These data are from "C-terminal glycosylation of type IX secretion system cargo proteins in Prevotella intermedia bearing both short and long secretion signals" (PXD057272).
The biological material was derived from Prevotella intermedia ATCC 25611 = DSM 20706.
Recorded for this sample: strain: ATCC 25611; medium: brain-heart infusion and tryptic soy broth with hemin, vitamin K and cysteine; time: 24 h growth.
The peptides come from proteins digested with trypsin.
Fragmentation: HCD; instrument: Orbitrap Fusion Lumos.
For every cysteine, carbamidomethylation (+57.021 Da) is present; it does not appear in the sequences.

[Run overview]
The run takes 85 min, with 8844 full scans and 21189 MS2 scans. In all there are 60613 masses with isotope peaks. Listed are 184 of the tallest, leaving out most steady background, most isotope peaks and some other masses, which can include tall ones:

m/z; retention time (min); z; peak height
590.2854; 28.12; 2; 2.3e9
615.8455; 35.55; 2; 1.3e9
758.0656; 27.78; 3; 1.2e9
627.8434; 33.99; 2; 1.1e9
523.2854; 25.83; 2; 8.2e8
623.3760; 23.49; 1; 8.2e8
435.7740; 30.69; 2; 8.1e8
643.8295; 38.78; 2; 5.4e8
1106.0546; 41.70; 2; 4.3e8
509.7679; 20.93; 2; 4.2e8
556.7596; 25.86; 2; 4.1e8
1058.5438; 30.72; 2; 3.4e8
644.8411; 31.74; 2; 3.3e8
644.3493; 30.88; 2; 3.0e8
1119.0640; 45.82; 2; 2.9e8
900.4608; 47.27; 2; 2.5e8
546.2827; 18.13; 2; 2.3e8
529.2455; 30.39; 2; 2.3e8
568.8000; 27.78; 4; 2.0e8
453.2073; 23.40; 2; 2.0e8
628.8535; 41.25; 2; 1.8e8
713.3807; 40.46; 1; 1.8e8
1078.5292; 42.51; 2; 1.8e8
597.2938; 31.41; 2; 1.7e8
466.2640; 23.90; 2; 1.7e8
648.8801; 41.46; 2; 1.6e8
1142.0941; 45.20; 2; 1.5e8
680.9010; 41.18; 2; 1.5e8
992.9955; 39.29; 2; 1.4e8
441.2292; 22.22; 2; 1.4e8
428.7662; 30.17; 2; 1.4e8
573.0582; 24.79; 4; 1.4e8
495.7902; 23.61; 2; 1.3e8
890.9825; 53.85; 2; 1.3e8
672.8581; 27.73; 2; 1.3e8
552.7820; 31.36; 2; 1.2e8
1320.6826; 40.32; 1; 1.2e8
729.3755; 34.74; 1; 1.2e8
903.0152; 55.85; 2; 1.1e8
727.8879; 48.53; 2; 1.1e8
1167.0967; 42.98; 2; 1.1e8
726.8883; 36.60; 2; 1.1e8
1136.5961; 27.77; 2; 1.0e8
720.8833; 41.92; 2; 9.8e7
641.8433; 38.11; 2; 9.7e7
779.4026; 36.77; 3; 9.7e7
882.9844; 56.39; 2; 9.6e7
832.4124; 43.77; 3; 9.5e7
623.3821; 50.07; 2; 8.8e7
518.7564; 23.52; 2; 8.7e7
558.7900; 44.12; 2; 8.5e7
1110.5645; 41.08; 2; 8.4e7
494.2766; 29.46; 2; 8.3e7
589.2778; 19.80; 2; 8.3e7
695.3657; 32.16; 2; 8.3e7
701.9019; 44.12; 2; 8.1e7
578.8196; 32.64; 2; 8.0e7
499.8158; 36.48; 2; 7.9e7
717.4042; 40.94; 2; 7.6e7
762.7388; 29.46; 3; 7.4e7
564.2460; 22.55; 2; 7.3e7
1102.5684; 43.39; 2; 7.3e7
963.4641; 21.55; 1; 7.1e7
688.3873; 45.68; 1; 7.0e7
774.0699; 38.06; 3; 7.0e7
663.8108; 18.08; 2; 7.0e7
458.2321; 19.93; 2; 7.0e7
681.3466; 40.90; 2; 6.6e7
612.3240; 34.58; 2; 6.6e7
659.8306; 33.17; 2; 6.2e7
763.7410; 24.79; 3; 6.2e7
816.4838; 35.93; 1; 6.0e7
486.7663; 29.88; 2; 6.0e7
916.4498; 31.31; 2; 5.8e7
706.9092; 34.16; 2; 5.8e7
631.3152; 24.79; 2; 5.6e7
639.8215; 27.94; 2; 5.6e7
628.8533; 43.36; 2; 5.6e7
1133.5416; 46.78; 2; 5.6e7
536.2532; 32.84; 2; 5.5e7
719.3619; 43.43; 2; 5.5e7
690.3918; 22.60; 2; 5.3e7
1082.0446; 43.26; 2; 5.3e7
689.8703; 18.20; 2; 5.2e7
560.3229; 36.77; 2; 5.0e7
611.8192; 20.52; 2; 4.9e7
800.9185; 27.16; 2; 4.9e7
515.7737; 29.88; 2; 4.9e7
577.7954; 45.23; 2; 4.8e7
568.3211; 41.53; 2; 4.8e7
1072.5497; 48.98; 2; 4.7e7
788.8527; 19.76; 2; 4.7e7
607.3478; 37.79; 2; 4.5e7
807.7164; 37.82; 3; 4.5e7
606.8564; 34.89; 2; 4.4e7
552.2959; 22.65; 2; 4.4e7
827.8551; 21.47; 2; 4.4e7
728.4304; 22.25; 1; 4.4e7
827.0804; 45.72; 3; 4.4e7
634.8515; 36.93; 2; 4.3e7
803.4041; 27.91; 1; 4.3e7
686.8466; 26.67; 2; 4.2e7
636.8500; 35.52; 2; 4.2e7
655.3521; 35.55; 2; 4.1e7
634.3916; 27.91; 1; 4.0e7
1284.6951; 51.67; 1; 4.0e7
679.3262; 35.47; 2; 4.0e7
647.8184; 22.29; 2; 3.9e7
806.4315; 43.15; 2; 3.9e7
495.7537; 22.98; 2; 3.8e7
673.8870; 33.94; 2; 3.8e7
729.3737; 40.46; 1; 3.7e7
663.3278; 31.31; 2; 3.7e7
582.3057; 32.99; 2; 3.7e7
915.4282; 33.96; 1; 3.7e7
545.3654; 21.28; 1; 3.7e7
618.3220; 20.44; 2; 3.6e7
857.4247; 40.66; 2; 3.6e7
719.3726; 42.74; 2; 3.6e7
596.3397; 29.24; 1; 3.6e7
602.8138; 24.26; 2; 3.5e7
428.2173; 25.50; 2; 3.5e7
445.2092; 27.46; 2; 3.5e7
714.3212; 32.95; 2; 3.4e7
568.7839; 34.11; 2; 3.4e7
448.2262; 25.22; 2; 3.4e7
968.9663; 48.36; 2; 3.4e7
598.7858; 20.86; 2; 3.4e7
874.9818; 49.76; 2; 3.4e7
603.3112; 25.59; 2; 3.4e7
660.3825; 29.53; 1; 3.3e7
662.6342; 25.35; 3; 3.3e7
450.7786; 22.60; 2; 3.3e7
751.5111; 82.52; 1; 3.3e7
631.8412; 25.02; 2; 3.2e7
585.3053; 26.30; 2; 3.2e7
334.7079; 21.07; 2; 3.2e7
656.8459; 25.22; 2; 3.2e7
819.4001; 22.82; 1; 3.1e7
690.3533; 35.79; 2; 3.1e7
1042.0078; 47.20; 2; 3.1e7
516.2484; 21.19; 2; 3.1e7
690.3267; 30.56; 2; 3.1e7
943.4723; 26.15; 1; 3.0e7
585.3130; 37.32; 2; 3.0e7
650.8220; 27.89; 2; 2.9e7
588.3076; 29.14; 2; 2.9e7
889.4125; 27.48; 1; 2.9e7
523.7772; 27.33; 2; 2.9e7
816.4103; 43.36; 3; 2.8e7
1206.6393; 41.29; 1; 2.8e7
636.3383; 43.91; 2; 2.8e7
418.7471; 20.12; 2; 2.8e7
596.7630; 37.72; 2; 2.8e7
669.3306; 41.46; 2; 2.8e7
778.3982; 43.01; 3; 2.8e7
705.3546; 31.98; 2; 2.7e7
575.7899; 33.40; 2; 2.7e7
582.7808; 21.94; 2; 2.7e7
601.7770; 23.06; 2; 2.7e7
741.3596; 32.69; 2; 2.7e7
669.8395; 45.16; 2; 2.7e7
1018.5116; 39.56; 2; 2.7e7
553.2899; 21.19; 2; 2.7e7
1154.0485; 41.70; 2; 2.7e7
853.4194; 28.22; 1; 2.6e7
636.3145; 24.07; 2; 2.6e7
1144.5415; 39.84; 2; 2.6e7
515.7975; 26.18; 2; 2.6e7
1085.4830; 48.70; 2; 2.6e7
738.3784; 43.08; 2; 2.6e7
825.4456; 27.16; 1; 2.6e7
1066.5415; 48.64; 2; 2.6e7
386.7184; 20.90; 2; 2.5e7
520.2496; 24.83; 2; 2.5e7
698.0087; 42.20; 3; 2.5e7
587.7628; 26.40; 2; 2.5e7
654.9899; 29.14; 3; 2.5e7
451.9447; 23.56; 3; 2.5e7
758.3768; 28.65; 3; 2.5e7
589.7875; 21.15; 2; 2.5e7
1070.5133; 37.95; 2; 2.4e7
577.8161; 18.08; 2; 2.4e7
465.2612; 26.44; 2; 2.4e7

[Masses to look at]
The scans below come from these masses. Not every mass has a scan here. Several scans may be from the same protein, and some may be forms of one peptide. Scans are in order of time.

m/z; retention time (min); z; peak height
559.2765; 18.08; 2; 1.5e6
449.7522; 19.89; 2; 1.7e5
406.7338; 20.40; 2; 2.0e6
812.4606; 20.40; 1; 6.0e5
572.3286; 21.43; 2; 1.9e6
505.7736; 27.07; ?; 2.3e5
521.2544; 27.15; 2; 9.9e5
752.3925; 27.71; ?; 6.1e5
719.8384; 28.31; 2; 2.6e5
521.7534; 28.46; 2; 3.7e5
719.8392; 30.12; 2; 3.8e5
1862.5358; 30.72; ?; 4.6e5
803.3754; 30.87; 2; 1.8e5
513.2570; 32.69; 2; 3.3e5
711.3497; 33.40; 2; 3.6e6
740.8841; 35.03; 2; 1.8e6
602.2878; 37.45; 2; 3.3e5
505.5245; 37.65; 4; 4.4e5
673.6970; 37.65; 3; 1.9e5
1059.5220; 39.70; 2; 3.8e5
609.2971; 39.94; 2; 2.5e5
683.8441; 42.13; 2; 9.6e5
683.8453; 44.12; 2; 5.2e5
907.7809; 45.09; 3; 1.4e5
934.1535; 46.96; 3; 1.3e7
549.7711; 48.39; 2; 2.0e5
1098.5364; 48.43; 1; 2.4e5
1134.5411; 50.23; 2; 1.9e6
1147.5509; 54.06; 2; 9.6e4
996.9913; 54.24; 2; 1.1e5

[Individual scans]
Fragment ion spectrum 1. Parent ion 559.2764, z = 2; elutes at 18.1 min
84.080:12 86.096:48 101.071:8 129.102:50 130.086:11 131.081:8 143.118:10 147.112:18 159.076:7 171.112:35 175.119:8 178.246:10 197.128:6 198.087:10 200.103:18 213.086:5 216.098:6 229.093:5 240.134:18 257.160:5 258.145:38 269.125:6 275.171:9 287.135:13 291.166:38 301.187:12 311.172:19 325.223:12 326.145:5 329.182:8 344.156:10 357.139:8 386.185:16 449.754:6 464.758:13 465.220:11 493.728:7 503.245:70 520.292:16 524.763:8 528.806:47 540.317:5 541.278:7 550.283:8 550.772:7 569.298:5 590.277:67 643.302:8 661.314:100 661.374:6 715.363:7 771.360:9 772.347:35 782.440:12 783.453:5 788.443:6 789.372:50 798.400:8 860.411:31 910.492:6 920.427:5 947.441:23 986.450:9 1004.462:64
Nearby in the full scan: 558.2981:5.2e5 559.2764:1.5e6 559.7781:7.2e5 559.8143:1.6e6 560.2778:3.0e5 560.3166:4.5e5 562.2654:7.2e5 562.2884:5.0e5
Interpreted peaks: y1 +K (147.11) | y3 +GS (291.17) | y5 +PD (503.25) | y6 +S (590.28) | y7 +A (661.31) | y8 +Q (789.37) | y9 +A (860.41) | y10 +S (947.44) | y11 +G (1004.46) | b2 +IG (171.11) | b3 +S (258.15) | b4 +A (329.18) | y1-H2O (129.10) | y1-NH3 (130.09) | y7-H2O (643.30) | y8-H2O (771.36) | y8-NH3 (772.35) | y8-H2O²⁺ (386.19) | y10-H2O²⁺ (465.22) | y11-H2O (986.45) | y11-H2O²⁺ (493.73) | b3-H2O (240.13) | b4-H2O (311.17) | a2 (143.12) | a4 (301.19) | SA-CO internal (131.08) | SA internal (159.08) | GSA-H2O internal (198.09) | AQ internal (200.10) | PD internal (213.09) | GSA internal (216.10) | SAQ-H2O internal (269.13) | SAQ internal (287.14) | GSAQ internal (344.16) | SPDG internal (357.14) | imm(K-NH3) (84.08) | imm(L/I) (86.10) | imm(Q) (101.07)
Best match: IGSAQASPDGSK
ID confidence: 99%
Close rivals: -
From: S9 family peptidase (D2S45_01205, A0A2D3M656)

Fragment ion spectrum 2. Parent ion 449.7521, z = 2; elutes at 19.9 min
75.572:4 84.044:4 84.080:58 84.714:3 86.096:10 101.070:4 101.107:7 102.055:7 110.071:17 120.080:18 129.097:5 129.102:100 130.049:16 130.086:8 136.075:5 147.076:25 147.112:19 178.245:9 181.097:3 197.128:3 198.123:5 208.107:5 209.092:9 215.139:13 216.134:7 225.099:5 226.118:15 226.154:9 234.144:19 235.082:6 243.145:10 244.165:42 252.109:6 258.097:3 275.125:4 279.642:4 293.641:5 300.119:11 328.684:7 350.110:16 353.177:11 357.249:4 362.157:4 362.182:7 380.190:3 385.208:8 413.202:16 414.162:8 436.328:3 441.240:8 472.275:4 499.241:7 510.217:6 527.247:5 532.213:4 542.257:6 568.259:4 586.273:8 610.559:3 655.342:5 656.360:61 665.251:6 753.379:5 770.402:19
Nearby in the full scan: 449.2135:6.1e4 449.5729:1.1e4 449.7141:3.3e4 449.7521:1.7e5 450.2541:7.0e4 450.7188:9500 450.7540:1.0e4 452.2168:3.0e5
Interpreted peaks: y1 +K (147.11) | y2 +P (244.17) | y3 +L (357.25) | y4 +D (472.28) | y6 +PS (656.36) | y6²⁺ (328.68) | y7 +N (770.40) | b2 +KN (243.15) | b5 +PSD (542.26) | b6 +L (655.34) | y1-H2O (129.10) | y1-NH3 (130.09) | y2-H2O (226.15) | y7-NH3 (753.38) | b2-NH3 (226.12) | a1 (101.11) | precursor-NH3²⁺ (441.24) | PSD internal (300.12) | PSDL internal (413.20) | NPSD internal (414.16) | imm(K-NH3) (84.08) | imm(L/I) (86.10)
Best match: KNPSDLPK
ID confidence: 99%
Close rivals: -
From: S9 family peptidase (D2S45_01205, A0A2D3M656)

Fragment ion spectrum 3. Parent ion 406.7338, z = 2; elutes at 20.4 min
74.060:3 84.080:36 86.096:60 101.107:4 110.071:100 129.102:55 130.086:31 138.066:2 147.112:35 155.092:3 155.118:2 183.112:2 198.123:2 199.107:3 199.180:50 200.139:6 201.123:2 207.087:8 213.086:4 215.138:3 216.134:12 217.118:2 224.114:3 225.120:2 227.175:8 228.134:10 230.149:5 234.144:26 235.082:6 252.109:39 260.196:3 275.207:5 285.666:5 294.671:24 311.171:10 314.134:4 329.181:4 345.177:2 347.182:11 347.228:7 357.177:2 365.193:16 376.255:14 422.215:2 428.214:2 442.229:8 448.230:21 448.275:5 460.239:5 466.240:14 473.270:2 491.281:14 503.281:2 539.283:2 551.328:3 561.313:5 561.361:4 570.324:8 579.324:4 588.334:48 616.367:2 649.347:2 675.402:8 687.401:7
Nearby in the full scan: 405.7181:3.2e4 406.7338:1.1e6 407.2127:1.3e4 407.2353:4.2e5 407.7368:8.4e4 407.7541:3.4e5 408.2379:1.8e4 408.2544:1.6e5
Interpreted peaks: y1 +K (147.11) | y2 +S (234.14) | y3 +L (347.23) | y4 +T (448.28) | y5 +I (561.36) | y6 +N (675.40) | b2 +HN (252.11) | b3 +I (365.19) | b4 +T (466.24) | b5 +L (579.32) | y1-H2O (129.10) | y1-NH3 (130.09) | y2-H2O (216.13) | y2-NH3 (217.12) | b2-NH3 (235.08) | b3-H2O (347.18) | b4-H2O (448.23) | b5-H2O (561.31) | a2 (224.11) | a5 (551.33) | LS-H2O internal (183.11) | NI-CO internal (200.14) | LS internal (201.12) | IT internal (215.14) | NI internal (228.13) | NIT-H2O internal (311.17) | NIT internal (329.18) | imm(T) (74.06) | imm(K-NH3) (84.08) | imm(L/I) (86.10) | imm(K) (101.11) | imm(H) (110.07)
Best match: HNITLSK
ID confidence: 99%
Close rivals: -
From: S9 family peptidase (D2S45_01205, A0A2D3M656)

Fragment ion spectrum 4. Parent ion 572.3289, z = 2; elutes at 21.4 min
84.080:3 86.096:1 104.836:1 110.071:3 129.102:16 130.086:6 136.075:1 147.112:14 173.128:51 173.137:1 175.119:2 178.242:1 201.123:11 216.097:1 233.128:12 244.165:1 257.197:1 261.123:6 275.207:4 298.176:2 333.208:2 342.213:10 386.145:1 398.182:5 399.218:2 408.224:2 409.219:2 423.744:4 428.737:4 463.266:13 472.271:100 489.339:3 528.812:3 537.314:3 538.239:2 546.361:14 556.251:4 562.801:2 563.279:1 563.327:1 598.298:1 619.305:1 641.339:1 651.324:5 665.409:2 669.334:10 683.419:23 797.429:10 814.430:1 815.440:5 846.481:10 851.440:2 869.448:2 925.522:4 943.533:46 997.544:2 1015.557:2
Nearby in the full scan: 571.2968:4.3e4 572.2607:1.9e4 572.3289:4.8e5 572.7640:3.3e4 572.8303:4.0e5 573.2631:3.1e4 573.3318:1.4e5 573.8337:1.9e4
Interpreted peaks: y1 +K (147.11) | y2 +K (275.21) | y4 +TI (489.34) | y5 +G (546.36) | y6 +H (683.42) | y6²⁺ (342.21) | y7 +Y (846.48) | y7²⁺ (423.74) | y8 +P (943.53) | y8²⁺ (472.27) | y9²⁺ +L (528.81) | b2 +SL (201.12) | b3 +P (298.18) | b5 +YH (598.30) | b8 +GTI (869.45) | b9 +K (997.54) | y1-H2O (129.10) | y1-NH3 (130.09) | y2-H2O (257.20) | y6-H2O (665.41) | y6-H2O²⁺ (333.21) | y8-H2O (925.52) | y8-H2O²⁺ (463.27) | b8-H2O (851.44) | a2 (173.13) | precursor-H2O²⁺ (563.33) | PY-CO internal (233.13) | PY internal (261.12) | PYH internal (398.18) | HGTI internal (409.22) | PYHGT internal (556.25) | PYHGTI internal (669.33) | imm(K-NH3) (84.08) | imm(L/I) (86.10) | imm(H) (110.07) | imm(Y) (136.08)
Best match: SLPYHGTIKK
ID confidence: 99%
Close rivals: -
From: S9 family peptidase (D2S45_01205, A0A2D3M656)

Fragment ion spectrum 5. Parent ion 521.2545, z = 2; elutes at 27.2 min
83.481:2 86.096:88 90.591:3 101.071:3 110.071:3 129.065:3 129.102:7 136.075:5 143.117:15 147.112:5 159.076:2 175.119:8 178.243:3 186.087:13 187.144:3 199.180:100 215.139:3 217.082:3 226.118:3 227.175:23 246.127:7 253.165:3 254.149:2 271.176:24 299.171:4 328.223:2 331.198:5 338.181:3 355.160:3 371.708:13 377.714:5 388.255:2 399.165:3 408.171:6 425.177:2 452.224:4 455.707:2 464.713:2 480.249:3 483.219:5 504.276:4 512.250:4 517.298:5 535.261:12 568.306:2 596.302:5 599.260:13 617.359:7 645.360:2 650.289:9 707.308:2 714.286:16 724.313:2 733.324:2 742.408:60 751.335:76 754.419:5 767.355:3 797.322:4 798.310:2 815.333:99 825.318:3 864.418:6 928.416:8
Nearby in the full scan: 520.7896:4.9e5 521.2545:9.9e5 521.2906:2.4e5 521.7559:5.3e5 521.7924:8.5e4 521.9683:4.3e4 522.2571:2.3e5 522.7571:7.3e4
Interpreted peaks: y1 +R (175.12) | y2 +Y (338.18) | y3 +N (452.22) | y4 +M(ox) (599.26) | y5 +D (714.29) | y6 +T (815.33) | y6²⁺ (408.17) | y7 +I (928.42) | y7²⁺ (464.71) | b2 +LI (227.18) | b3 +T (328.22) | y4-CH4SO (535.26) | y5-CH4SO (650.29) | y6-CH4SO (751.34) | y6-H2O (797.32) | y6-NH3 (798.31) | y6-H2O²⁺ (399.17) | y7-CH4SO (864.42) | y7-H2O²⁺ (455.71) | a2 (199.18) | precursor-H2O²⁺ (512.25) | IT-CO internal (187.14) | IT internal (215.14) | TD internal (217.08) | imm(L/I) (86.10) | imm(Y) (136.08)
Best match: LITDM(ox)NYR
ID confidence: 99%
Close rivals: -
From: S9 family peptidase (D2S45_01205, A0A2D3M656)
Probably mixed in: GAGIPQEQLK, charge 2, m/z 520.79; its peaks: b2 (129.07) | y1 (147.11) | b3 (186.09) | b4 (299.17) | y3 (388.26) | y4 (517.30) | y5 (645.36) | y6 (742.41)

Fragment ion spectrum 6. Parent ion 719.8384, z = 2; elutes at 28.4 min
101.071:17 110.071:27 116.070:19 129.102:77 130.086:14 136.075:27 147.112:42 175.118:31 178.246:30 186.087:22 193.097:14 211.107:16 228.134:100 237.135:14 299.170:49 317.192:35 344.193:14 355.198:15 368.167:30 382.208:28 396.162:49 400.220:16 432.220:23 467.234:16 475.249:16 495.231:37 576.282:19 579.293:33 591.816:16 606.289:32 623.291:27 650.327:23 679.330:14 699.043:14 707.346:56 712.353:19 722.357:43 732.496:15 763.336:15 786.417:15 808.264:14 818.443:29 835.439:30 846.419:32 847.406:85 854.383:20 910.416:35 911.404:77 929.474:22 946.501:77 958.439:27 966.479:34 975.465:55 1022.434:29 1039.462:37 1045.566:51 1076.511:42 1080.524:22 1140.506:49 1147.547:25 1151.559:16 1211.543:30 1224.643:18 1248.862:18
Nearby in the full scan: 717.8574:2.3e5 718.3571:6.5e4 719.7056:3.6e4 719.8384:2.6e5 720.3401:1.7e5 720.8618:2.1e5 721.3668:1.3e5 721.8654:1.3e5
Interpreted peaks: y1 +R (175.12) | y3 +AA (317.19) | y4 +N(deam) (432.22) | y5 +F (579.29) | y6 +A (650.33) | y7 +G (707.35) | y8 +M(ox) (854.38) | y9 +G (911.40) | y10 +Q (1039.46) | y11 +T (1140.51) | y12 +A (1211.54) | b2 +IN (228.13) | b3 +A (299.17) | b4 +T (400.22) | y9-CH4SO (847.41) | y10-CH4SO (975.47) | y10-NH3 (1022.43) | y11-CH4SO (1076.51) | y12-CH4SO (1147.55) | b2-NH3 (211.11) | b4-H2O (382.21) | imm(Q) (101.07)
Best match: INATQGM(ox)GAFN(deam)AAR
ID confidence: 98%
Close rivals: -
From: S9 family peptidase (D2S45_01205, A0A2D3M656)

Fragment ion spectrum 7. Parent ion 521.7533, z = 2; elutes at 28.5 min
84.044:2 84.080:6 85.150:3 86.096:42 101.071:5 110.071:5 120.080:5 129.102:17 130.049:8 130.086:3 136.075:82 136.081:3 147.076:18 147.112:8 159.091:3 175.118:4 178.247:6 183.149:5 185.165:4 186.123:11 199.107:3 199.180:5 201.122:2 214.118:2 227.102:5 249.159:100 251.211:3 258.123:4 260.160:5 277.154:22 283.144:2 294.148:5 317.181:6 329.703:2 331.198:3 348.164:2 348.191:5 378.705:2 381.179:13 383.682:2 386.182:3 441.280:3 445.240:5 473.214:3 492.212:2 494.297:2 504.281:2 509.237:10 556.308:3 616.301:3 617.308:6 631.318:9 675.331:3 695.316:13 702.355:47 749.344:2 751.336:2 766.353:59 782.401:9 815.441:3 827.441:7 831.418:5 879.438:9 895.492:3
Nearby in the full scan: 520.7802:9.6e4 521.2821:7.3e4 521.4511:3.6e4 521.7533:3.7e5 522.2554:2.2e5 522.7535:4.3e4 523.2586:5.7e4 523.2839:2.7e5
Interpreted peaks: y1 +K (147.11) | y2 +M(ox) (294.15) | y3 +S (381.18) | y4 +Q (509.24) | y5 +W (695.32) | y5²⁺ (348.16) | y6 +A (766.35) | y6²⁺ (383.68) | y7 +I (879.44) | b2 +YI (277.15) | b3 +A (348.19) | y1-H2O (129.10) | y1-NH3 (130.09) | y3-CH4SO (317.18) | y4-CH4SO (445.24) | y4-NH3 (492.21) | y5-CH4SO (631.32) | y6-CH4SO (702.36) | y7-CH4SO (815.44) | a2 (249.16) | AW internal (258.12) | AWQ internal (386.18) | AWQS internal (473.21) | imm(Q-NH3) (84.04) | imm(K-NH3) (84.08) | imm(L/I) (86.10) | imm(Q) (101.07) | imm(Y) (136.08) | imm(W) (159.09)
Best match: YIAWQSM(ox)K
ID confidence: 99%
Close rivals: -
From: S9 family peptidase (D2S45_01205, A0A2D3M656)

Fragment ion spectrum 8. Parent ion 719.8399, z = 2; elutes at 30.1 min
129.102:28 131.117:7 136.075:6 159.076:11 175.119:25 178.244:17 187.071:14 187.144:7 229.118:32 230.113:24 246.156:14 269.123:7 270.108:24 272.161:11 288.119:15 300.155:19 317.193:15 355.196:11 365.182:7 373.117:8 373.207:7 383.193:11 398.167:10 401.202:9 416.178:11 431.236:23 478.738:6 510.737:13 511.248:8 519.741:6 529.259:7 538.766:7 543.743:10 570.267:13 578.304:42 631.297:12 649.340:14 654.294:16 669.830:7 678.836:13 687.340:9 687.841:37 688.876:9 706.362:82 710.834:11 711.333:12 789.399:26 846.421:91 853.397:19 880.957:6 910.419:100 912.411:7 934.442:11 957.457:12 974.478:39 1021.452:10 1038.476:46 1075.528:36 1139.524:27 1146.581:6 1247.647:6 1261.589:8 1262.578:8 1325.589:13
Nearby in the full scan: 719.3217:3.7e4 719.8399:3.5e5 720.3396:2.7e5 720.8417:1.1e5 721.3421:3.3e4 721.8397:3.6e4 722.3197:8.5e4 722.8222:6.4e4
Interpreted peaks: y1 +R (175.12) | y2 +A (246.16) | y3 +A (317.19) | y4 +N (431.24) | y5 +F (578.30) | y6 +A (649.34) | y7 +G (706.36) | y8 +M(ox) (853.40) | y9 +G (910.42) | y10 +Q (1038.48) | y10²⁺ (519.74) | y11 +T (1139.52) | y11²⁺ (570.27) | y13 +N(deam)A (1325.59) | b2 +IN(deam) (229.12) | b3 +A (300.16) | b4 +T (401.20) | b5 +Q (529.26) | y8-CH4SO (789.40) | y9-CH4SO (846.42) | y10-CH4SO (974.48) | y10-NH3 (1021.45) | y11-CH4SO (1075.53) | y13-CH4SO (1261.59) | y13-H2O²⁺ (654.29) | b4-H2O (383.19) | b5-H2O (511.25) | a3 (272.16) | a4 (373.21) | precursor-CH4SO²⁺ (687.84) | precursor-H2O²⁺ (710.83) | precursor-NH3²⁺ (711.33) | N(deam)A-CO internal (159.08) | N(deam)A internal (187.07) | TQ internal (230.11) | N(deam)AT-H2O internal (270.11) | N(deam)AT internal (288.12) | N(deam)ATQ internal (416.18)
Best match: IN(deam)ATQGM(ox)GAFNAAR
ID confidence: 99%
Close rivals: -
From: S9 family peptidase (D2S45_01205, A0A2D3M656)

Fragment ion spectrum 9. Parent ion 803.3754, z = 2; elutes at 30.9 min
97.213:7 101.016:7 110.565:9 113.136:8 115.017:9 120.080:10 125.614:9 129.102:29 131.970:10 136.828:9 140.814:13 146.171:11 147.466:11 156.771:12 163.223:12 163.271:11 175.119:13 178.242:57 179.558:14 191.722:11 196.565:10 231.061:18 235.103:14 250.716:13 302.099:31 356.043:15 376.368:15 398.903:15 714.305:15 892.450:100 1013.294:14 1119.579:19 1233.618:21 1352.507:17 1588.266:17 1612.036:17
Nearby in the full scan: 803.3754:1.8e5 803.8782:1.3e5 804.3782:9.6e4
Interpreted peaks: y1 +R (175.12) | y7 (892.45) | y9 +NL (1119.58) | y10 +N (1233.62) | b2 +DD (231.06) | b3 +A (302.10) | b7 (714.31)
Best match: DDAANNLPYVDKDR
ID confidence: 90%
Close rivals: -
From: S9 family peptidase (D2S45_01205, A0A2D3M656)

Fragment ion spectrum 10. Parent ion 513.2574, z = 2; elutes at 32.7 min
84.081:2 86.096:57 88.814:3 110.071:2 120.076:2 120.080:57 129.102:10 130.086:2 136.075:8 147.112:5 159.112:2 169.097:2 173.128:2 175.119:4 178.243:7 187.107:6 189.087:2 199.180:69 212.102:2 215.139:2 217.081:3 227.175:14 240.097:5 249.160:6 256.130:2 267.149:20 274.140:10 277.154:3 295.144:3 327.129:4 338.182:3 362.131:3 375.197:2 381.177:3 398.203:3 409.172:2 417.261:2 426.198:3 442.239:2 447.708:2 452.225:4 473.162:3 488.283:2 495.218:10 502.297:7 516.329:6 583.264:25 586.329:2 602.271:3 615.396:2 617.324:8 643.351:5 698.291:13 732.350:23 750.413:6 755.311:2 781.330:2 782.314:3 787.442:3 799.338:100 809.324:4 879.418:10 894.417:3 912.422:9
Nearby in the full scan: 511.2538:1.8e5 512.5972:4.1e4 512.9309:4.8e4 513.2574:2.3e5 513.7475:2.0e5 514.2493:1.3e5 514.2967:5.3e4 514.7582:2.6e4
Compared with scan 5, this peptide measures about 15.99 Da lighter. The peaks in common include scan 5's b2, y1, y2 and y3. Moved by the same mass: that scan's y4 to 583.26, y5 to 698.29, y6 to 799.34, y7 to 912.42.
Interpreted peaks: y1 +R (175.12) | y2 +Y (338.18) | y3 +N (452.23) | y4 +M (583.26) | y5 +D (698.29) | y6 +T (799.34) | y7 +I (912.42) | b2 +LI (227.18) | y6-H2O (781.33) | y6-NH3 (782.31) | y7-H2O (894.42) | y7-H2O²⁺ (447.71) | a2 (199.18) | TD-CO internal (189.09) | IT internal (215.14) | TD internal (217.08) | imm(L/I) (86.10) | imm(Y) (136.08)
Best match: LITDMNYR
ID confidence: 99%
Close rivals: -
From: S9 family peptidase (D2S45_01205, A0A2D3M656)
Probably mixed in: RLFVVDGFCGTHK, charge 3, m/z 512.60; its peaks: y1 (147.11) | b3 (417.26) | y4 (442.24) | b4 (516.33) | y5 (602.27) | b5 (615.40) | b7 (787.44)

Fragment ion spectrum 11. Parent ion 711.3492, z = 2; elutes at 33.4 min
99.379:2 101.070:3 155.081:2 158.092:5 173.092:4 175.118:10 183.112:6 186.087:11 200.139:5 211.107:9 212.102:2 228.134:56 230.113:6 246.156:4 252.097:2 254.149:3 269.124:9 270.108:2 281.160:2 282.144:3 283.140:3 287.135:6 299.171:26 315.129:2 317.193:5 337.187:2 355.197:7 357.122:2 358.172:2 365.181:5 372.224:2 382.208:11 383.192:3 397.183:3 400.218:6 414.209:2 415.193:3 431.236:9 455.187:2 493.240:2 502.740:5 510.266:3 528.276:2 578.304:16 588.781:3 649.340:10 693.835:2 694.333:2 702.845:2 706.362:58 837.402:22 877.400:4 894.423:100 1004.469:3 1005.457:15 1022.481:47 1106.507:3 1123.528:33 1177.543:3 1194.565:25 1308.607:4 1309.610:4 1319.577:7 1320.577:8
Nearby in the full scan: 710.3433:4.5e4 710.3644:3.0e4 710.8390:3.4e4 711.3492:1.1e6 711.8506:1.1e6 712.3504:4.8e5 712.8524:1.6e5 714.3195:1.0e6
Relative to scan 6, the neutral mass is about 16.98 Da lighter. Recurring here: scan 6's b2, b3, b4, y1 and y3. Shifted by that mass: that scan's y8 to 837.40, y9 to 894.42, y10 to 1022.48, y11 to 1123.53, y12 to 1194.57.
Interpreted peaks: y1 +R (175.12) | y2 +A (246.16) | y3 +A (317.19) | y4 +N (431.24) | y5 +F (578.30) | y6 +A (649.34) | y7 +G (706.36) | y8 +M (837.40) | y9 +G (894.42) | y10 +Q (1022.48) | y11 +T (1123.53) | y12 +A (1194.57) | y13 +N (1308.61) | b2 +IN (228.13) | b3 +A (299.17) | b4 +T (400.22) | b5 +Q (528.28) | y1-NH3 (158.09) | y4-NH3 (414.21) | y9-NH3 (877.40) | y10-NH3 (1005.46) | y11-NH3 (1106.51) | y12-NH3 (1177.54) | y12-H2O²⁺ (588.78) | b2-NH3 (211.11) | b3-H2O (281.16) | b3-NH3 (282.14) | b4-H2O (382.21) | b4-NH3 (383.19) | b5-H2O (510.27) | a2 (200.14) | a4 (372.22) | AT-H2O internal (155.08) | AT internal (173.09) | NA internal (186.09) | TQ-H2O internal (212.10) | TQ internal (230.11) | NAT-H2O internal (269.12) | NAT internal (287.14) | ATQG internal (358.17) | NATQ internal (415.19) | imm(Q) (101.07) | y13 M+1 (1309.61)
Best match: INATQGMGAFNAAR
ID confidence: 99%
Close rivals: -
From: S9 family peptidase (D2S45_01205, A0A2D3M656)

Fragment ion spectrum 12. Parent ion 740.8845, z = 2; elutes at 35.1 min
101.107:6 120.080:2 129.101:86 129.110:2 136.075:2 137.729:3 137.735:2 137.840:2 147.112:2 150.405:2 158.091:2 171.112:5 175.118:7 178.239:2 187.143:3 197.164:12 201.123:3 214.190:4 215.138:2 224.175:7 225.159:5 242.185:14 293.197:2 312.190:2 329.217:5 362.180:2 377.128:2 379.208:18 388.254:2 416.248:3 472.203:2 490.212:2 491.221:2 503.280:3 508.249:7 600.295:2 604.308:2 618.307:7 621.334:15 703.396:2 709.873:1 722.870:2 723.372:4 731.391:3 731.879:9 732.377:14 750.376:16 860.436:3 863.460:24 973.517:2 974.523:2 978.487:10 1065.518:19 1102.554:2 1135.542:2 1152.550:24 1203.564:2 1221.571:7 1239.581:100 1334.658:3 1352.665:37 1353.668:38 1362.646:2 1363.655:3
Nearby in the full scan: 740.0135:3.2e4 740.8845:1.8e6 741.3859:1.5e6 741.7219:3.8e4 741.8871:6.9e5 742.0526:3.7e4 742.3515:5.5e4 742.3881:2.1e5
Interpreted peaks: y1 +R (175.12) | y3 +GF (379.21) | y4 +E (508.25) | y5 +I (621.33) | y6 +E (750.38) | y7 +I (863.46) | y8 +D (978.49) | y9 +S (1065.52) | y10 +S (1152.55) | y11 +S (1239.58) | y12 +L (1352.67) | b2 +KL (242.19) | b3 +S (329.22) | b4 +S (416.25) | b5 +S (503.28) | b6 +D (618.31) | b7 +I (731.39) | b8 +E (860.44) | b9 +I (973.52) | b10 +E (1102.55) | y1-NH3 (158.09) | y3-NH3 (362.18) | y4-NH3 (491.22) | y5-NH3 (604.31) | y11-H2O (1221.57) | y12-H2O (1334.66) | b2-H2O (224.18) | b2-NH3 (225.16) | b3-NH3 (312.19) | b6-H2O (600.30) | a1 (101.11) | a2 (214.19) | a4 (388.25) | a7 (703.40) | precursor-H2O²⁺ (731.88) | precursor-NH3²⁺ (732.38) | LS internal (201.12) | SSSD internal (377.13) | imm(F) (120.08) | b9 M+1 (974.52) | y12 M+1 (1353.67)
Best match: KLSSSDIEIEGFR
ID confidence: 99%
Close rivals: -
From: S9 family peptidase (D2S45_01205, A0A2D3M656)

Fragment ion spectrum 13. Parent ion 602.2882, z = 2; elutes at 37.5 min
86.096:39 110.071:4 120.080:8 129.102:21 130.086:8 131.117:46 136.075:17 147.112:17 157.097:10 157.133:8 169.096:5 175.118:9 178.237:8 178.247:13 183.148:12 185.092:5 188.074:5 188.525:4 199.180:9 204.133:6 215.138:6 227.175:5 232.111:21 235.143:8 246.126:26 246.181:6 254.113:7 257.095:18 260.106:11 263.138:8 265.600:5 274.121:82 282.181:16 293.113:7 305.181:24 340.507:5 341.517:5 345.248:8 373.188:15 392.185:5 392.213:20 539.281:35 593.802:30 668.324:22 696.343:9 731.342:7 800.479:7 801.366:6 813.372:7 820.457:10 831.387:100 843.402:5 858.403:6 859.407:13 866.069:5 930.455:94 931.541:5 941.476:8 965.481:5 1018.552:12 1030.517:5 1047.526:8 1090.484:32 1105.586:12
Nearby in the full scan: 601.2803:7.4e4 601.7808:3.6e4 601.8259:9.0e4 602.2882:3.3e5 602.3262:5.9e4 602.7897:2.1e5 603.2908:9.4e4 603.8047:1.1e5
Interpreted peaks: y1 +K (147.11) | y2 +G (204.13) | y3 +T (305.18) | y4 +S (392.21) | y5 +F (539.28) | y6 +E (668.32) | y7 +Y (831.39) | y8 +V (930.46) | y9 +C (1090.48) | b2 +LC (274.12) | b3 +V (373.19) | y1-H2O (129.10) | y1-NH3 (130.09) | y7-H2O (813.37) | a2 (246.13) | CV-CO internal (232.11) | VY-CO internal (235.14) | CV internal (260.11) | VY internal (263.14) | YE internal (293.11) | imm(L/I) (86.10) | imm(F) (120.08) | imm(Y) (136.08)
Best match: LCVYEFSTGK
ID confidence: 99%
Close rivals: -
From: S9 family peptidase (D2S45_01205, A0A2D3M656)

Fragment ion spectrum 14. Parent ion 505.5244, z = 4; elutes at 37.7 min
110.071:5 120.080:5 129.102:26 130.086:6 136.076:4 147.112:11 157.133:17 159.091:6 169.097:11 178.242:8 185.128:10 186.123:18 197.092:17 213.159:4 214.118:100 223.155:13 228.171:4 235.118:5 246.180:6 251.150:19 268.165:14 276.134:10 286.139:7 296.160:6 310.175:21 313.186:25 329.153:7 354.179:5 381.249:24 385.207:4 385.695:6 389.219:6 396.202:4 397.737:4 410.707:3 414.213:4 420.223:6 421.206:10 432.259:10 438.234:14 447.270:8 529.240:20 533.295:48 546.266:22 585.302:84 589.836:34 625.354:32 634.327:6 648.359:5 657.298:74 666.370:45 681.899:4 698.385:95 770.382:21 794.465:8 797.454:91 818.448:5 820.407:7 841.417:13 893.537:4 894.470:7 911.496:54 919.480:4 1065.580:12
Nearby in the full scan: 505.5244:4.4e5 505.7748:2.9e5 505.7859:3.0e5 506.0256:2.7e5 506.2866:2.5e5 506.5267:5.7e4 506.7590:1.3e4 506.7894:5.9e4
Interpreted peaks: y1 +K (147.11) | y2 +V (246.18) | y3 +W (432.26) | y5 +PH (666.37) | y6 +K (794.47) | y6²⁺ (397.74) | y7 +V (893.54) | y7²⁺ (447.27) | y9 +GD (1065.58) | y9²⁺ (533.30) | y10²⁺ +L (589.84) | y11²⁺ +A (625.35) | y12²⁺ +L (681.90) | b2 +HI (251.15) | b3 +Y (414.21) | b4 +D (529.24) | b5 +Q (657.30) | b5²⁺ (329.15) | b6 +L (770.38) | b6²⁺ (385.70) | b7 +A (841.42) | y1-H2O (129.10) | y1-NH3 (130.09) | y2-H2O (228.17) | y6-NH3²⁺ (389.22) | b3-H2O (396.20) | a2 (223.16) | LGD internal (286.14) | QLA internal (313.19) | LGDV internal (385.21) | imm(H) (110.07) | imm(Y) (136.08) | imm(W) (159.09)
Best match: HIYDQLALGDVKPHWVK
ID confidence: 99%
Close rivals: -
From: S9 family peptidase (D2S45_01205, A0A2D3M656)

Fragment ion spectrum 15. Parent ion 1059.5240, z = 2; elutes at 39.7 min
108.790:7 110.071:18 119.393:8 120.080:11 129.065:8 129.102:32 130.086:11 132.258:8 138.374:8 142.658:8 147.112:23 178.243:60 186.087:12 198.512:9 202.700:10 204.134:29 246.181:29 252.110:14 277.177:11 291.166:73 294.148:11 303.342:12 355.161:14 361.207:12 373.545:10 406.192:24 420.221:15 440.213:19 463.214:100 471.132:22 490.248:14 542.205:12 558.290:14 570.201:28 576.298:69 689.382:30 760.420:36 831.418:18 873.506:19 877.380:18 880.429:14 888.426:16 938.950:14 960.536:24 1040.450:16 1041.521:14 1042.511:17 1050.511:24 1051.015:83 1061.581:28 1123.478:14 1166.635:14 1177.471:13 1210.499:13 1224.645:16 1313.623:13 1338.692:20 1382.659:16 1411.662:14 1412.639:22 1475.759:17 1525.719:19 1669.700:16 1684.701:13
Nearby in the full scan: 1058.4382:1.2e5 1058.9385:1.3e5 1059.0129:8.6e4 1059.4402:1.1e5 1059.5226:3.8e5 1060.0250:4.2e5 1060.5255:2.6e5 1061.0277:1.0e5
Interpreted peaks: y1 +K (147.11) | y2 +G (204.13) | y3 +S (291.17) | y4 +D (406.19) | y5 +G (463.21) | y6 +L (576.30) | y7 +L (689.38) | y8 +A (760.42) | y9 +I (873.51) | y10 +S (960.54) | y11 +T (1061.58) | y12 +Y (1224.65) | y13 +N (1338.69) | y14 +H (1475.76) | y17²⁺ +DGQ (888.43) | y18²⁺ +T (938.95) | y1-H2O (129.10) | y1-NH3 (130.09) | y6-H2O (558.29) | b4-H2O (440.21) | b8-NH3 (877.38) | b9-NH3 (1040.45) | b13-H2O (1411.66) | b13-NH3 (1412.64) | b14-NH3 (1525.72) | precursor-H2O²⁺ (1050.51) | precursor-NH3²⁺ (1051.02) | GQ internal (186.09) | HN internal (252.11) | imm(H) (110.07)
Best match: QLTDGQHNYTSIALLGDSGK
ID confidence: 99%
Close rivals: -
From: S9 family peptidase (D2S45_01205, A0A2D3M656)

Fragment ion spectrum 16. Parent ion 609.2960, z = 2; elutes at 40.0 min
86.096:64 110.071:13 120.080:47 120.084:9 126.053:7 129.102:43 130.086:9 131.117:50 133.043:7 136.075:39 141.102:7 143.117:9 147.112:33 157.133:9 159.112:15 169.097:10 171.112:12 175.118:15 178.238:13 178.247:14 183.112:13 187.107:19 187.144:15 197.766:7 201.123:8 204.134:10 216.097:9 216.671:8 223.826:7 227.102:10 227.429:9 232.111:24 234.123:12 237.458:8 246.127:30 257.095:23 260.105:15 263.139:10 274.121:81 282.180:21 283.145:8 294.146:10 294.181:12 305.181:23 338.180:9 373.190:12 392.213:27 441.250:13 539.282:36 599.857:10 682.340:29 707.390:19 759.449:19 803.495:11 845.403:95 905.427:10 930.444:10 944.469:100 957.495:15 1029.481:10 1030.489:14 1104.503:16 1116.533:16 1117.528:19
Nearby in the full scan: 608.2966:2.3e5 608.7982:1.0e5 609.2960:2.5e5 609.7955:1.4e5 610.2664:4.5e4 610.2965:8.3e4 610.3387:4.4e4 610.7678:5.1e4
Compared with scan 13, the neutral mass is about 14.02 Da heavier. The peaks in common include that scan's b2, b3, y1, y2, y3, y4 and y5. Moved by the same mass: that scan's y6 to 682.34, y7 to 845.40, y8 to 944.47, y9 to 1104.50.
Interpreted peaks: y1 +K (147.11) | y2 +G (204.13) | y3 +T (305.18) | y4 +S (392.21) | y5 +F (539.28) | y6 +E(me) (682.34) | y7 +Y (845.40) | y8 +V (944.47) | y9 +C (1104.50) | b2 +LC (274.12) | b3 +V (373.19) | y1-H2O (129.10) | y1-NH3 (130.09) | y2-NH3 (187.11) | a2 (246.13) | CV-CO internal (232.11) | CV internal (260.11) | VY internal (263.14) | imm(L/I) (86.10) | imm(F) (120.08) | imm(C(cam)) (133.04) | imm(Y) (136.08)
Best match: LCVYE(me)FSTGK
ID confidence: 90%
Close rivals: -
From: S9 family peptidase (D2S45_01205, A0A2D3M656)

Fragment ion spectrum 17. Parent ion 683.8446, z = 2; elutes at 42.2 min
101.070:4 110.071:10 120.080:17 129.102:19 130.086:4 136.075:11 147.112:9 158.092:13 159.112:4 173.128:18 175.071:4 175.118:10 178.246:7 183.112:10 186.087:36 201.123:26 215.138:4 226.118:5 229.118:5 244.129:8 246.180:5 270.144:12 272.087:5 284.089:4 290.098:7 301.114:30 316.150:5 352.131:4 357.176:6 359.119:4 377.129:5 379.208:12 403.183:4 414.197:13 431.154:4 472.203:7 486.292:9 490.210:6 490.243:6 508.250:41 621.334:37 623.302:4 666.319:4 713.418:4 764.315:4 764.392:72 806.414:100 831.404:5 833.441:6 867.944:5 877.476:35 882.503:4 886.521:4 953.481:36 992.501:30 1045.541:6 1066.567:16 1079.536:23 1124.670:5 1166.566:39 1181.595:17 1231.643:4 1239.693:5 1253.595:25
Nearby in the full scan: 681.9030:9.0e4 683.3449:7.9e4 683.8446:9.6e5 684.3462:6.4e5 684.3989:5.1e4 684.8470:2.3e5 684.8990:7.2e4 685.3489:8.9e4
Against scan 12, this peptide measures about 114.08 Da lighter. The peaks in common include that scan's y1, y3, y4 and y5.
Interpreted peaks: y1 +R (175.12) | y3 +GF (379.21) | y4 +E (508.25) | y5 +I (621.33) | y6 +E(me) (764.39) | y7 +I (877.48) | y8 +D (992.50) | y9 +S (1079.54) | y10 +S (1166.57) | y11 +S (1253.60) | b2 +LS (201.12) | b5 +SSD (490.21) | y1-NH3 (158.09) | y4-H2O (490.24) | b2-H2O (183.11) | b3-H2O (270.14) | b4-H2O (357.18) | b5-H2O (472.20) | a2 (173.13) | SS internal (175.07) | DI internal (229.12) | SSD-H2O internal (272.09) | SSD internal (290.10) | SDI internal (316.15) | SSSD internal (377.13) | SSDI internal (403.18) | imm(F) (120.08)
Best match: LSSSDIE(me)IEGFR
ID confidence: 90%
Close rivals: -
From: S9 family peptidase (D2S45_01205, A0A2D3M656)

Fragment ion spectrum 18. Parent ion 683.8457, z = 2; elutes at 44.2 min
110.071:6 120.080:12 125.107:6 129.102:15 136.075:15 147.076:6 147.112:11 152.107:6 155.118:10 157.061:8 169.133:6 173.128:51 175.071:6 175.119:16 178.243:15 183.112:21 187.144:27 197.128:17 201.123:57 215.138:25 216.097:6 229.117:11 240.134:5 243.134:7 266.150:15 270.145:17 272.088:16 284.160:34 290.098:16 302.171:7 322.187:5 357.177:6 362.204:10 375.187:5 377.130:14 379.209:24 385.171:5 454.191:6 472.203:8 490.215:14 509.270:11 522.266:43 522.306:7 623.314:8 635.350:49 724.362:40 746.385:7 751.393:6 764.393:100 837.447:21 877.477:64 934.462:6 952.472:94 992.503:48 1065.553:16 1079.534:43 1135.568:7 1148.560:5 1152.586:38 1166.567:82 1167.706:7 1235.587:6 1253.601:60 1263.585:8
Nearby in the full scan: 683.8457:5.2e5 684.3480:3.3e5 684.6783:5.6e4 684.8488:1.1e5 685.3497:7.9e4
Same precursor as scan 17, but 2 min later. A modification may sit on another residue here, which would move the fragments between the two sites. Shared peaks include scan 17's y1, y3, y6, y7, y8, y9, y10 and y11.
Interpreted peaks: y1 +R (175.12) | y2 +F (322.19) | y3 +G (379.21) | y4 +E(me) (522.27) | y5 +I (635.35) | y6 +E (764.39) | y7 +I (877.48) | y8 +D (992.50) | y9 +S (1079.53) | y10 +S (1166.57) | y11 +S (1253.60) | b2 +LS (201.12) | b4 +SS (375.19) | b5 +D (490.22) | y6-H2O (746.39) | y10-H2O (1148.56) | y11-H2O (1235.59) | b2-H2O (183.11) | b3-H2O (270.15) | b4-H2O (357.18) | b5-H2O (472.20) | a2 (173.13) | SS-CO internal (147.08) | SS-H2O internal (157.06) | SS internal (175.07) | IE-CO internal (215.14) | DI internal (229.12) | IE internal (243.13) | SSD-H2O internal (272.09) | SSD internal (290.10) | SSSD internal (377.13) | imm(F) (120.08)
Best match: LSSSDIEIE(me)GFR
ID confidence: 90%
Close rivals: -
From: S9 family peptidase (D2S45_01205, A0A2D3M656)

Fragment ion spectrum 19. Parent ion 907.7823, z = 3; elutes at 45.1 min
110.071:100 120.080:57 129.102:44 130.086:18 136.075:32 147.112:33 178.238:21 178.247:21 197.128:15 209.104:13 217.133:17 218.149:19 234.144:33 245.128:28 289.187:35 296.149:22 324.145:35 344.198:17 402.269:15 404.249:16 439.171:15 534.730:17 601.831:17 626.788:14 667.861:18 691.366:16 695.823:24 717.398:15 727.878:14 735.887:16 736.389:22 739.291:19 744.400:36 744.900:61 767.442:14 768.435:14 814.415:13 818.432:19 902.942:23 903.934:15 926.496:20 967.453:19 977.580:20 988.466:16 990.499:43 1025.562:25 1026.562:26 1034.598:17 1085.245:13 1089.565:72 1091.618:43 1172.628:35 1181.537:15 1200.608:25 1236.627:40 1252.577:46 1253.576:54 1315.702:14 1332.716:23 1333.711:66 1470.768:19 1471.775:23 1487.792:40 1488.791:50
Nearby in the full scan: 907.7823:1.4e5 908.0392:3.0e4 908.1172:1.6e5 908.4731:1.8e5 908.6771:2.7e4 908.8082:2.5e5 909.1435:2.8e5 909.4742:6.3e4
Interpreted peaks: y1 +K (147.11) | y2 +S (234.14) | y4 +GI (404.25) | y13 (1332.72) | b2 +HW (324.15) | b3 +D (439.17) | b5 +HY (739.29) | b8²⁺ +VET (534.73) | b9 +I (1181.54) | b10 +A (1252.58) | b10²⁺ (626.79) | y1-H2O (129.10) | y1-NH3 (130.09) | y13-NH3 (1315.70) | a2 (296.15) | PFV internal (344.20) | imm(H) (110.07) | imm(F) (120.08) | imm(Y) (136.08) | b10 M+1 (1253.58)
Best match: HWDHYVETIAHPFVAEVTANGISK
ID confidence: 90%
Close rivals: -
From: S9 family peptidase (D2S45_01205, A0A2D3M656)
Probably mixed in: KM(ox)SQLLDSAVFPGNQGGPLEHVIAAK, charge 3, m/z 908.48; its peaks: y2 (218.15) | y3 (289.19) | y4 (402.27) | b6 (717.40) | y7 (767.44) | y9 (977.58) | y10 (1034.60) | b10 (1089.57) | y11 (1091.62) | b11 (1236.63) | y13 (1333.71) | y15 (1487.79)

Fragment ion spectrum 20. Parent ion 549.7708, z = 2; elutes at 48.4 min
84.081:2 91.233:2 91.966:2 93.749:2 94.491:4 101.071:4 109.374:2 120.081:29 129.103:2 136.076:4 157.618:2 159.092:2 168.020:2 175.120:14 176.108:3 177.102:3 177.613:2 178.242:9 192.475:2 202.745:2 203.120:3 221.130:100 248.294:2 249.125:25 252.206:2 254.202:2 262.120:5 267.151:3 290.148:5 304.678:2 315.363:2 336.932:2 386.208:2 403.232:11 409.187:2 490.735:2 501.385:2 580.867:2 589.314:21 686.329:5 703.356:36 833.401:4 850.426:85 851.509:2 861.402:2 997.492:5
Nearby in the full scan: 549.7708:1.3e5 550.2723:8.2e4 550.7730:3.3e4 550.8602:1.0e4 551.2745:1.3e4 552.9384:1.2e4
Interpreted peaks: y1 +R (175.12) | y2 +D (290.15) | y3 +L (403.23) | y4 +W (589.31) | y5 +N (703.36) | y6 +F (850.43) | y7 +F (997.49) | b2 +TF (249.13) | y3-NH3 (386.21) | y5-NH3 (686.33) | y6-NH3 (833.40) | y7-NH3²⁺ (490.74) | a2 (221.13) | FN internal (262.12) | FFN internal (409.19) | imm(F) (120.08) | imm(W) (159.09)
Best match: TFFNWLDR
ID confidence: 99%
Close rivals: -
From: S9 family peptidase (D2S45_01205, A0A2D3M656)

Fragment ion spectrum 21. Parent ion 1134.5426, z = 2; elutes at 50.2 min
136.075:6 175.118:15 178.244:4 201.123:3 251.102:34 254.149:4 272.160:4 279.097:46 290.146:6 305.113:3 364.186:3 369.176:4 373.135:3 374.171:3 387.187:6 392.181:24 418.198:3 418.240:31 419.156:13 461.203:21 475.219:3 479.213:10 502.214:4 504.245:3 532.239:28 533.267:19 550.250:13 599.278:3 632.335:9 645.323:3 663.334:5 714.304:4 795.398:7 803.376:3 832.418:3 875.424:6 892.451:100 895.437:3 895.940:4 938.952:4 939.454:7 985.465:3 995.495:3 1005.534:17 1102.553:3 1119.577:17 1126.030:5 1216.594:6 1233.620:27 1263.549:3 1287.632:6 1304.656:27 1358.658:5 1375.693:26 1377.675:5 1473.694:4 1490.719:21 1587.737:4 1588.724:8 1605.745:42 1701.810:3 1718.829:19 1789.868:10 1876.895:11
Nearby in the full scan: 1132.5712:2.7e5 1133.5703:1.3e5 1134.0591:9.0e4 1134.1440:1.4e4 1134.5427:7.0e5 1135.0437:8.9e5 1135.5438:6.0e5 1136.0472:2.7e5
Relative to scan 9, the neutral mass is about 662.33 Da heavier. Recurring here: scan 9's y1, y7, y9 and y10.
Interpreted peaks: y1 +R (175.12) | y2 +D (290.15) | y3 +K (418.24) | y4 +D (533.27) | y5 +V (632.34) | y6 +Y (795.40) | y7 +P (892.45) | y8 +L (1005.53) | y9 +N (1119.58) | y10 +N (1233.62) | y11 +A (1304.66) | y12 +A (1375.69) | y13 +D (1490.72) | y14 +D (1605.75) | y14²⁺ (803.38) | y15 +I (1718.83) | y16 +A (1789.87) | y16²⁺ (895.44) | y17 +S (1876.90) | y17²⁺ (938.95) | y18²⁺ +L (995.50) | b2 +DY (279.10) | b3 +L (392.18) | b4 +S (479.21) | b5 +A (550.25) | b6 +I (663.33) | b12 (1263.55) | b14 +LP (1473.69) | y7-NH3 (875.42) | y9-NH3 (1102.55) | y10-NH3 (1216.59) | y11-NH3 (1287.63) | y12-NH3 (1358.66) | y14-H2O (1587.74) | y14-NH3 (1588.72) | y15-NH3 (1701.81) | b3-H2O (374.17) | b4-H2O (461.20) | b5-H2O (532.24) | b6-H2O (645.32) | a2 (251.10) | a3 (364.19) | precursor-NH3²⁺ (1126.03) | LS internal (201.12) | LSA-H2O internal (254.15) | LSA internal (272.16) | DDAA internal (373.14) | SAID internal (387.19) | PYVD internal (475.22) | imm(Y) (136.08) | y16²⁺ M+1 (895.94) | y17²⁺ M+1 (939.45)
Best match: DYLSAIDDAANNLPYVDKDR
ID confidence: 99%
Close rivals: -
From: S9 family peptidase (D2S45_01205, A0A2D3M656)

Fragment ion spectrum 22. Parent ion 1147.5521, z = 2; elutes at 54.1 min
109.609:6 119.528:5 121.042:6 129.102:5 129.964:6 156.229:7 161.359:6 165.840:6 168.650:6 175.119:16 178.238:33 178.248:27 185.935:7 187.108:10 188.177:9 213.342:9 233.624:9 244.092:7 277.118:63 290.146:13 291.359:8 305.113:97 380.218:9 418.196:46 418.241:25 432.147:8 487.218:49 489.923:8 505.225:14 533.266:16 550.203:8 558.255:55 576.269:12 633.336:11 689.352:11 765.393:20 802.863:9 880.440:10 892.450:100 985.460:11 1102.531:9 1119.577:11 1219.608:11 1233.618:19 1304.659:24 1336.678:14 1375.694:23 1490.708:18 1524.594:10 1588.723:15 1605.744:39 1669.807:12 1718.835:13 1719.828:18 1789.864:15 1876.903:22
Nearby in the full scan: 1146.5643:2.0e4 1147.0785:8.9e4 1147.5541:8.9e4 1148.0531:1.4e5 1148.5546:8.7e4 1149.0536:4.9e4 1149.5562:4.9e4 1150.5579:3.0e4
Compared with scan 21, the neutral mass is about 26.02 Da heavier. Shared peaks include scan 21's y10, y11, y12, y13, y14, y15, y16 and y17. Moved by the same mass: scan 21's b2 to 305.11, b3 to 418.20, b4 to 505.23, b5 to 576.27, b6 to 689.35.
Interpreted peaks: y1 +R (175.12) | y2 +D (290.15) | y3 +K (418.24) | y4 +D (533.27) | y7 +PYV (892.45) | y9 +NL (1119.58) | y10 +N (1233.62) | y11 +A (1304.66) | y12 +A (1375.69) | y13 +D (1490.71) | y14 +D (1605.74) | y15 +I (1718.84) | y16 +A (1789.86) | y17 +S (1876.90) | b2 +(+26)-DY (305.11) | b3 +L (418.20) | b4 +S (505.23) | b5 +A (576.27) | b6 +I (689.35) | y14-NH3 (1588.72) | b4-H2O (487.22) | b5-H2O (558.26) | a2 (277.12) | y15 M+1 (1719.83)
Best match: (+26)-DYLSAIDDAANNLPYVDKDR
ID confidence: 90%
Close rivals: -
From: S9 family peptidase (D2S45_01205, A0A2D3M656)

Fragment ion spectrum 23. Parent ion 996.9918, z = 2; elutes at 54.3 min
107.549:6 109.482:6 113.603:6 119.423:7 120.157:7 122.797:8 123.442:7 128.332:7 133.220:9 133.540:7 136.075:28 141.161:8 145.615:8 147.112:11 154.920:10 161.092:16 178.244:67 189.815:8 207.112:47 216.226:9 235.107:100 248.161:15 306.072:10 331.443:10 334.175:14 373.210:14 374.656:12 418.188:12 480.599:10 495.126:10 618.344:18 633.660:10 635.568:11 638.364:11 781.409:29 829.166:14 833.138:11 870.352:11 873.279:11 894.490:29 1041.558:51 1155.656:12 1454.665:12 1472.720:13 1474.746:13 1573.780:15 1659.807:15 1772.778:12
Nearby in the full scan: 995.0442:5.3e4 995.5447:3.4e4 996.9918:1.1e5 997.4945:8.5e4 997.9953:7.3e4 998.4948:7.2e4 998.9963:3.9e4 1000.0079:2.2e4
Interpreted peaks: y1 +K (147.11) | y2 +T (248.16) | y5 +NLE(me) (618.34) | y6 +Y (781.41) | y7 +L (894.49) | y8 +F (1041.56) | y14 (1659.81) | b2 +YA (235.11) | b3 +V (334.18) | y3-H2O (373.21) | a2 (207.11) | imm(Y) (136.08)
Best match: YAVSTDSDIFLYNLE(me)TK
ID confidence: 90%
Close rivals: -
From: S9 family peptidase (D2S45_01205, A0A2D3M656)

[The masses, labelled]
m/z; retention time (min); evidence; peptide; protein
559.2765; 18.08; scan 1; IGSAQASPDGSK; S9 family peptidase (A0A2D3M656)
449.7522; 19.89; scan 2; KNPSDLPK; S9 family peptidase (A0A2D3M656)
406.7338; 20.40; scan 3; HNITLSK; S9 family peptidase (A0A2D3M656)
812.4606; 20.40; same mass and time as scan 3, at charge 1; HNITLSK; S9 family peptidase (A0A2D3M656)
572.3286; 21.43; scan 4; SLPYHGTIKK; S9 family peptidase (A0A2D3M656)
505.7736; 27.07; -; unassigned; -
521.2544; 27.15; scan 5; LITDM(ox)NYR; S9 family peptidase (A0A2D3M656)
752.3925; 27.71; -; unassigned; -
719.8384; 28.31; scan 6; INATQGM(ox)GAFN(deam)AAR; S9 family peptidase (A0A2D3M656)
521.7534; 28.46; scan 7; YIAWQSM(ox)K; S9 family peptidase (A0A2D3M656)
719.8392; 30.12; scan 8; IN(deam)ATQGM(ox)GAFNAAR; S9 family peptidase (A0A2D3M656)
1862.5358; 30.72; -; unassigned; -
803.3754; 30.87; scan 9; DDAANNLPYVDKDR; S9 family peptidase (A0A2D3M656)
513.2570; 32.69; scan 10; LITDMNYR; S9 family peptidase (A0A2D3M656)
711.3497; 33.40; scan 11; INATQGMGAFNAAR; S9 family peptidase (A0A2D3M656)
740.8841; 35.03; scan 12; KLSSSDIEIEGFR; S9 family peptidase (A0A2D3M656)
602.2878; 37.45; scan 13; LCVYEFSTGK; S9 family peptidase (A0A2D3M656)
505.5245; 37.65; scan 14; HIYDQLALGDVKPHWVK; S9 family peptidase (A0A2D3M656)
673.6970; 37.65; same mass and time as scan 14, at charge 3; HIYDQLALGDVKPHWVK; S9 family peptidase (A0A2D3M656)
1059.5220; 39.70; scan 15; QLTDGQHNYTSIALLGDSGK; S9 family peptidase (A0A2D3M656)
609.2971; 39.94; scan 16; LCVYE(me)FSTGK; S9 family peptidase (A0A2D3M656)
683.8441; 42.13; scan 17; LSSSDIE(me)IEGFR; S9 family peptidase (A0A2D3M656)
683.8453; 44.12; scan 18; LSSSDIEIE(me)GFR; S9 family peptidase (A0A2D3M656)
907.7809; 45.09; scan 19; HWDHYVETIAHPFVAEVTANGISK; S9 family peptidase (A0A2D3M656)
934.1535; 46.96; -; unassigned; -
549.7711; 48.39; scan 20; TFFNWLDR; S9 family peptidase (A0A2D3M656)
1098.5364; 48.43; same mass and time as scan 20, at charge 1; TFFNWLDR; S9 family peptidase (A0A2D3M656)
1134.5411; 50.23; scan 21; DYLSAIDDAANNLPYVDKDR; S9 family peptidase (A0A2D3M656)
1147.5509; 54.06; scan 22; (+26)-DYLSAIDDAANNLPYVDKDR; S9 family peptidase (A0A2D3M656)
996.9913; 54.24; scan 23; YAVSTDSDIFLYNLE(me)TK; S9 family peptidase (A0A2D3M656)

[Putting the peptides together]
- Scans 1, 2, 3, 4, 5, 6, 7, 8, 9, 10, 11, 12, 13, 14, 15, 16, 17, 18, 19, 20, 21, 22 and 23: 17 peptides of S9 family peptidase (D2S45_01205, A0A2D3M656). These scans cover residues 31-37, 51-62, 132-144, 157-173, 178-209, 254-270, 320-327, 338-347, 394-413, 451-467, 554-573, 669-682 and 712-719 of its 723 residues.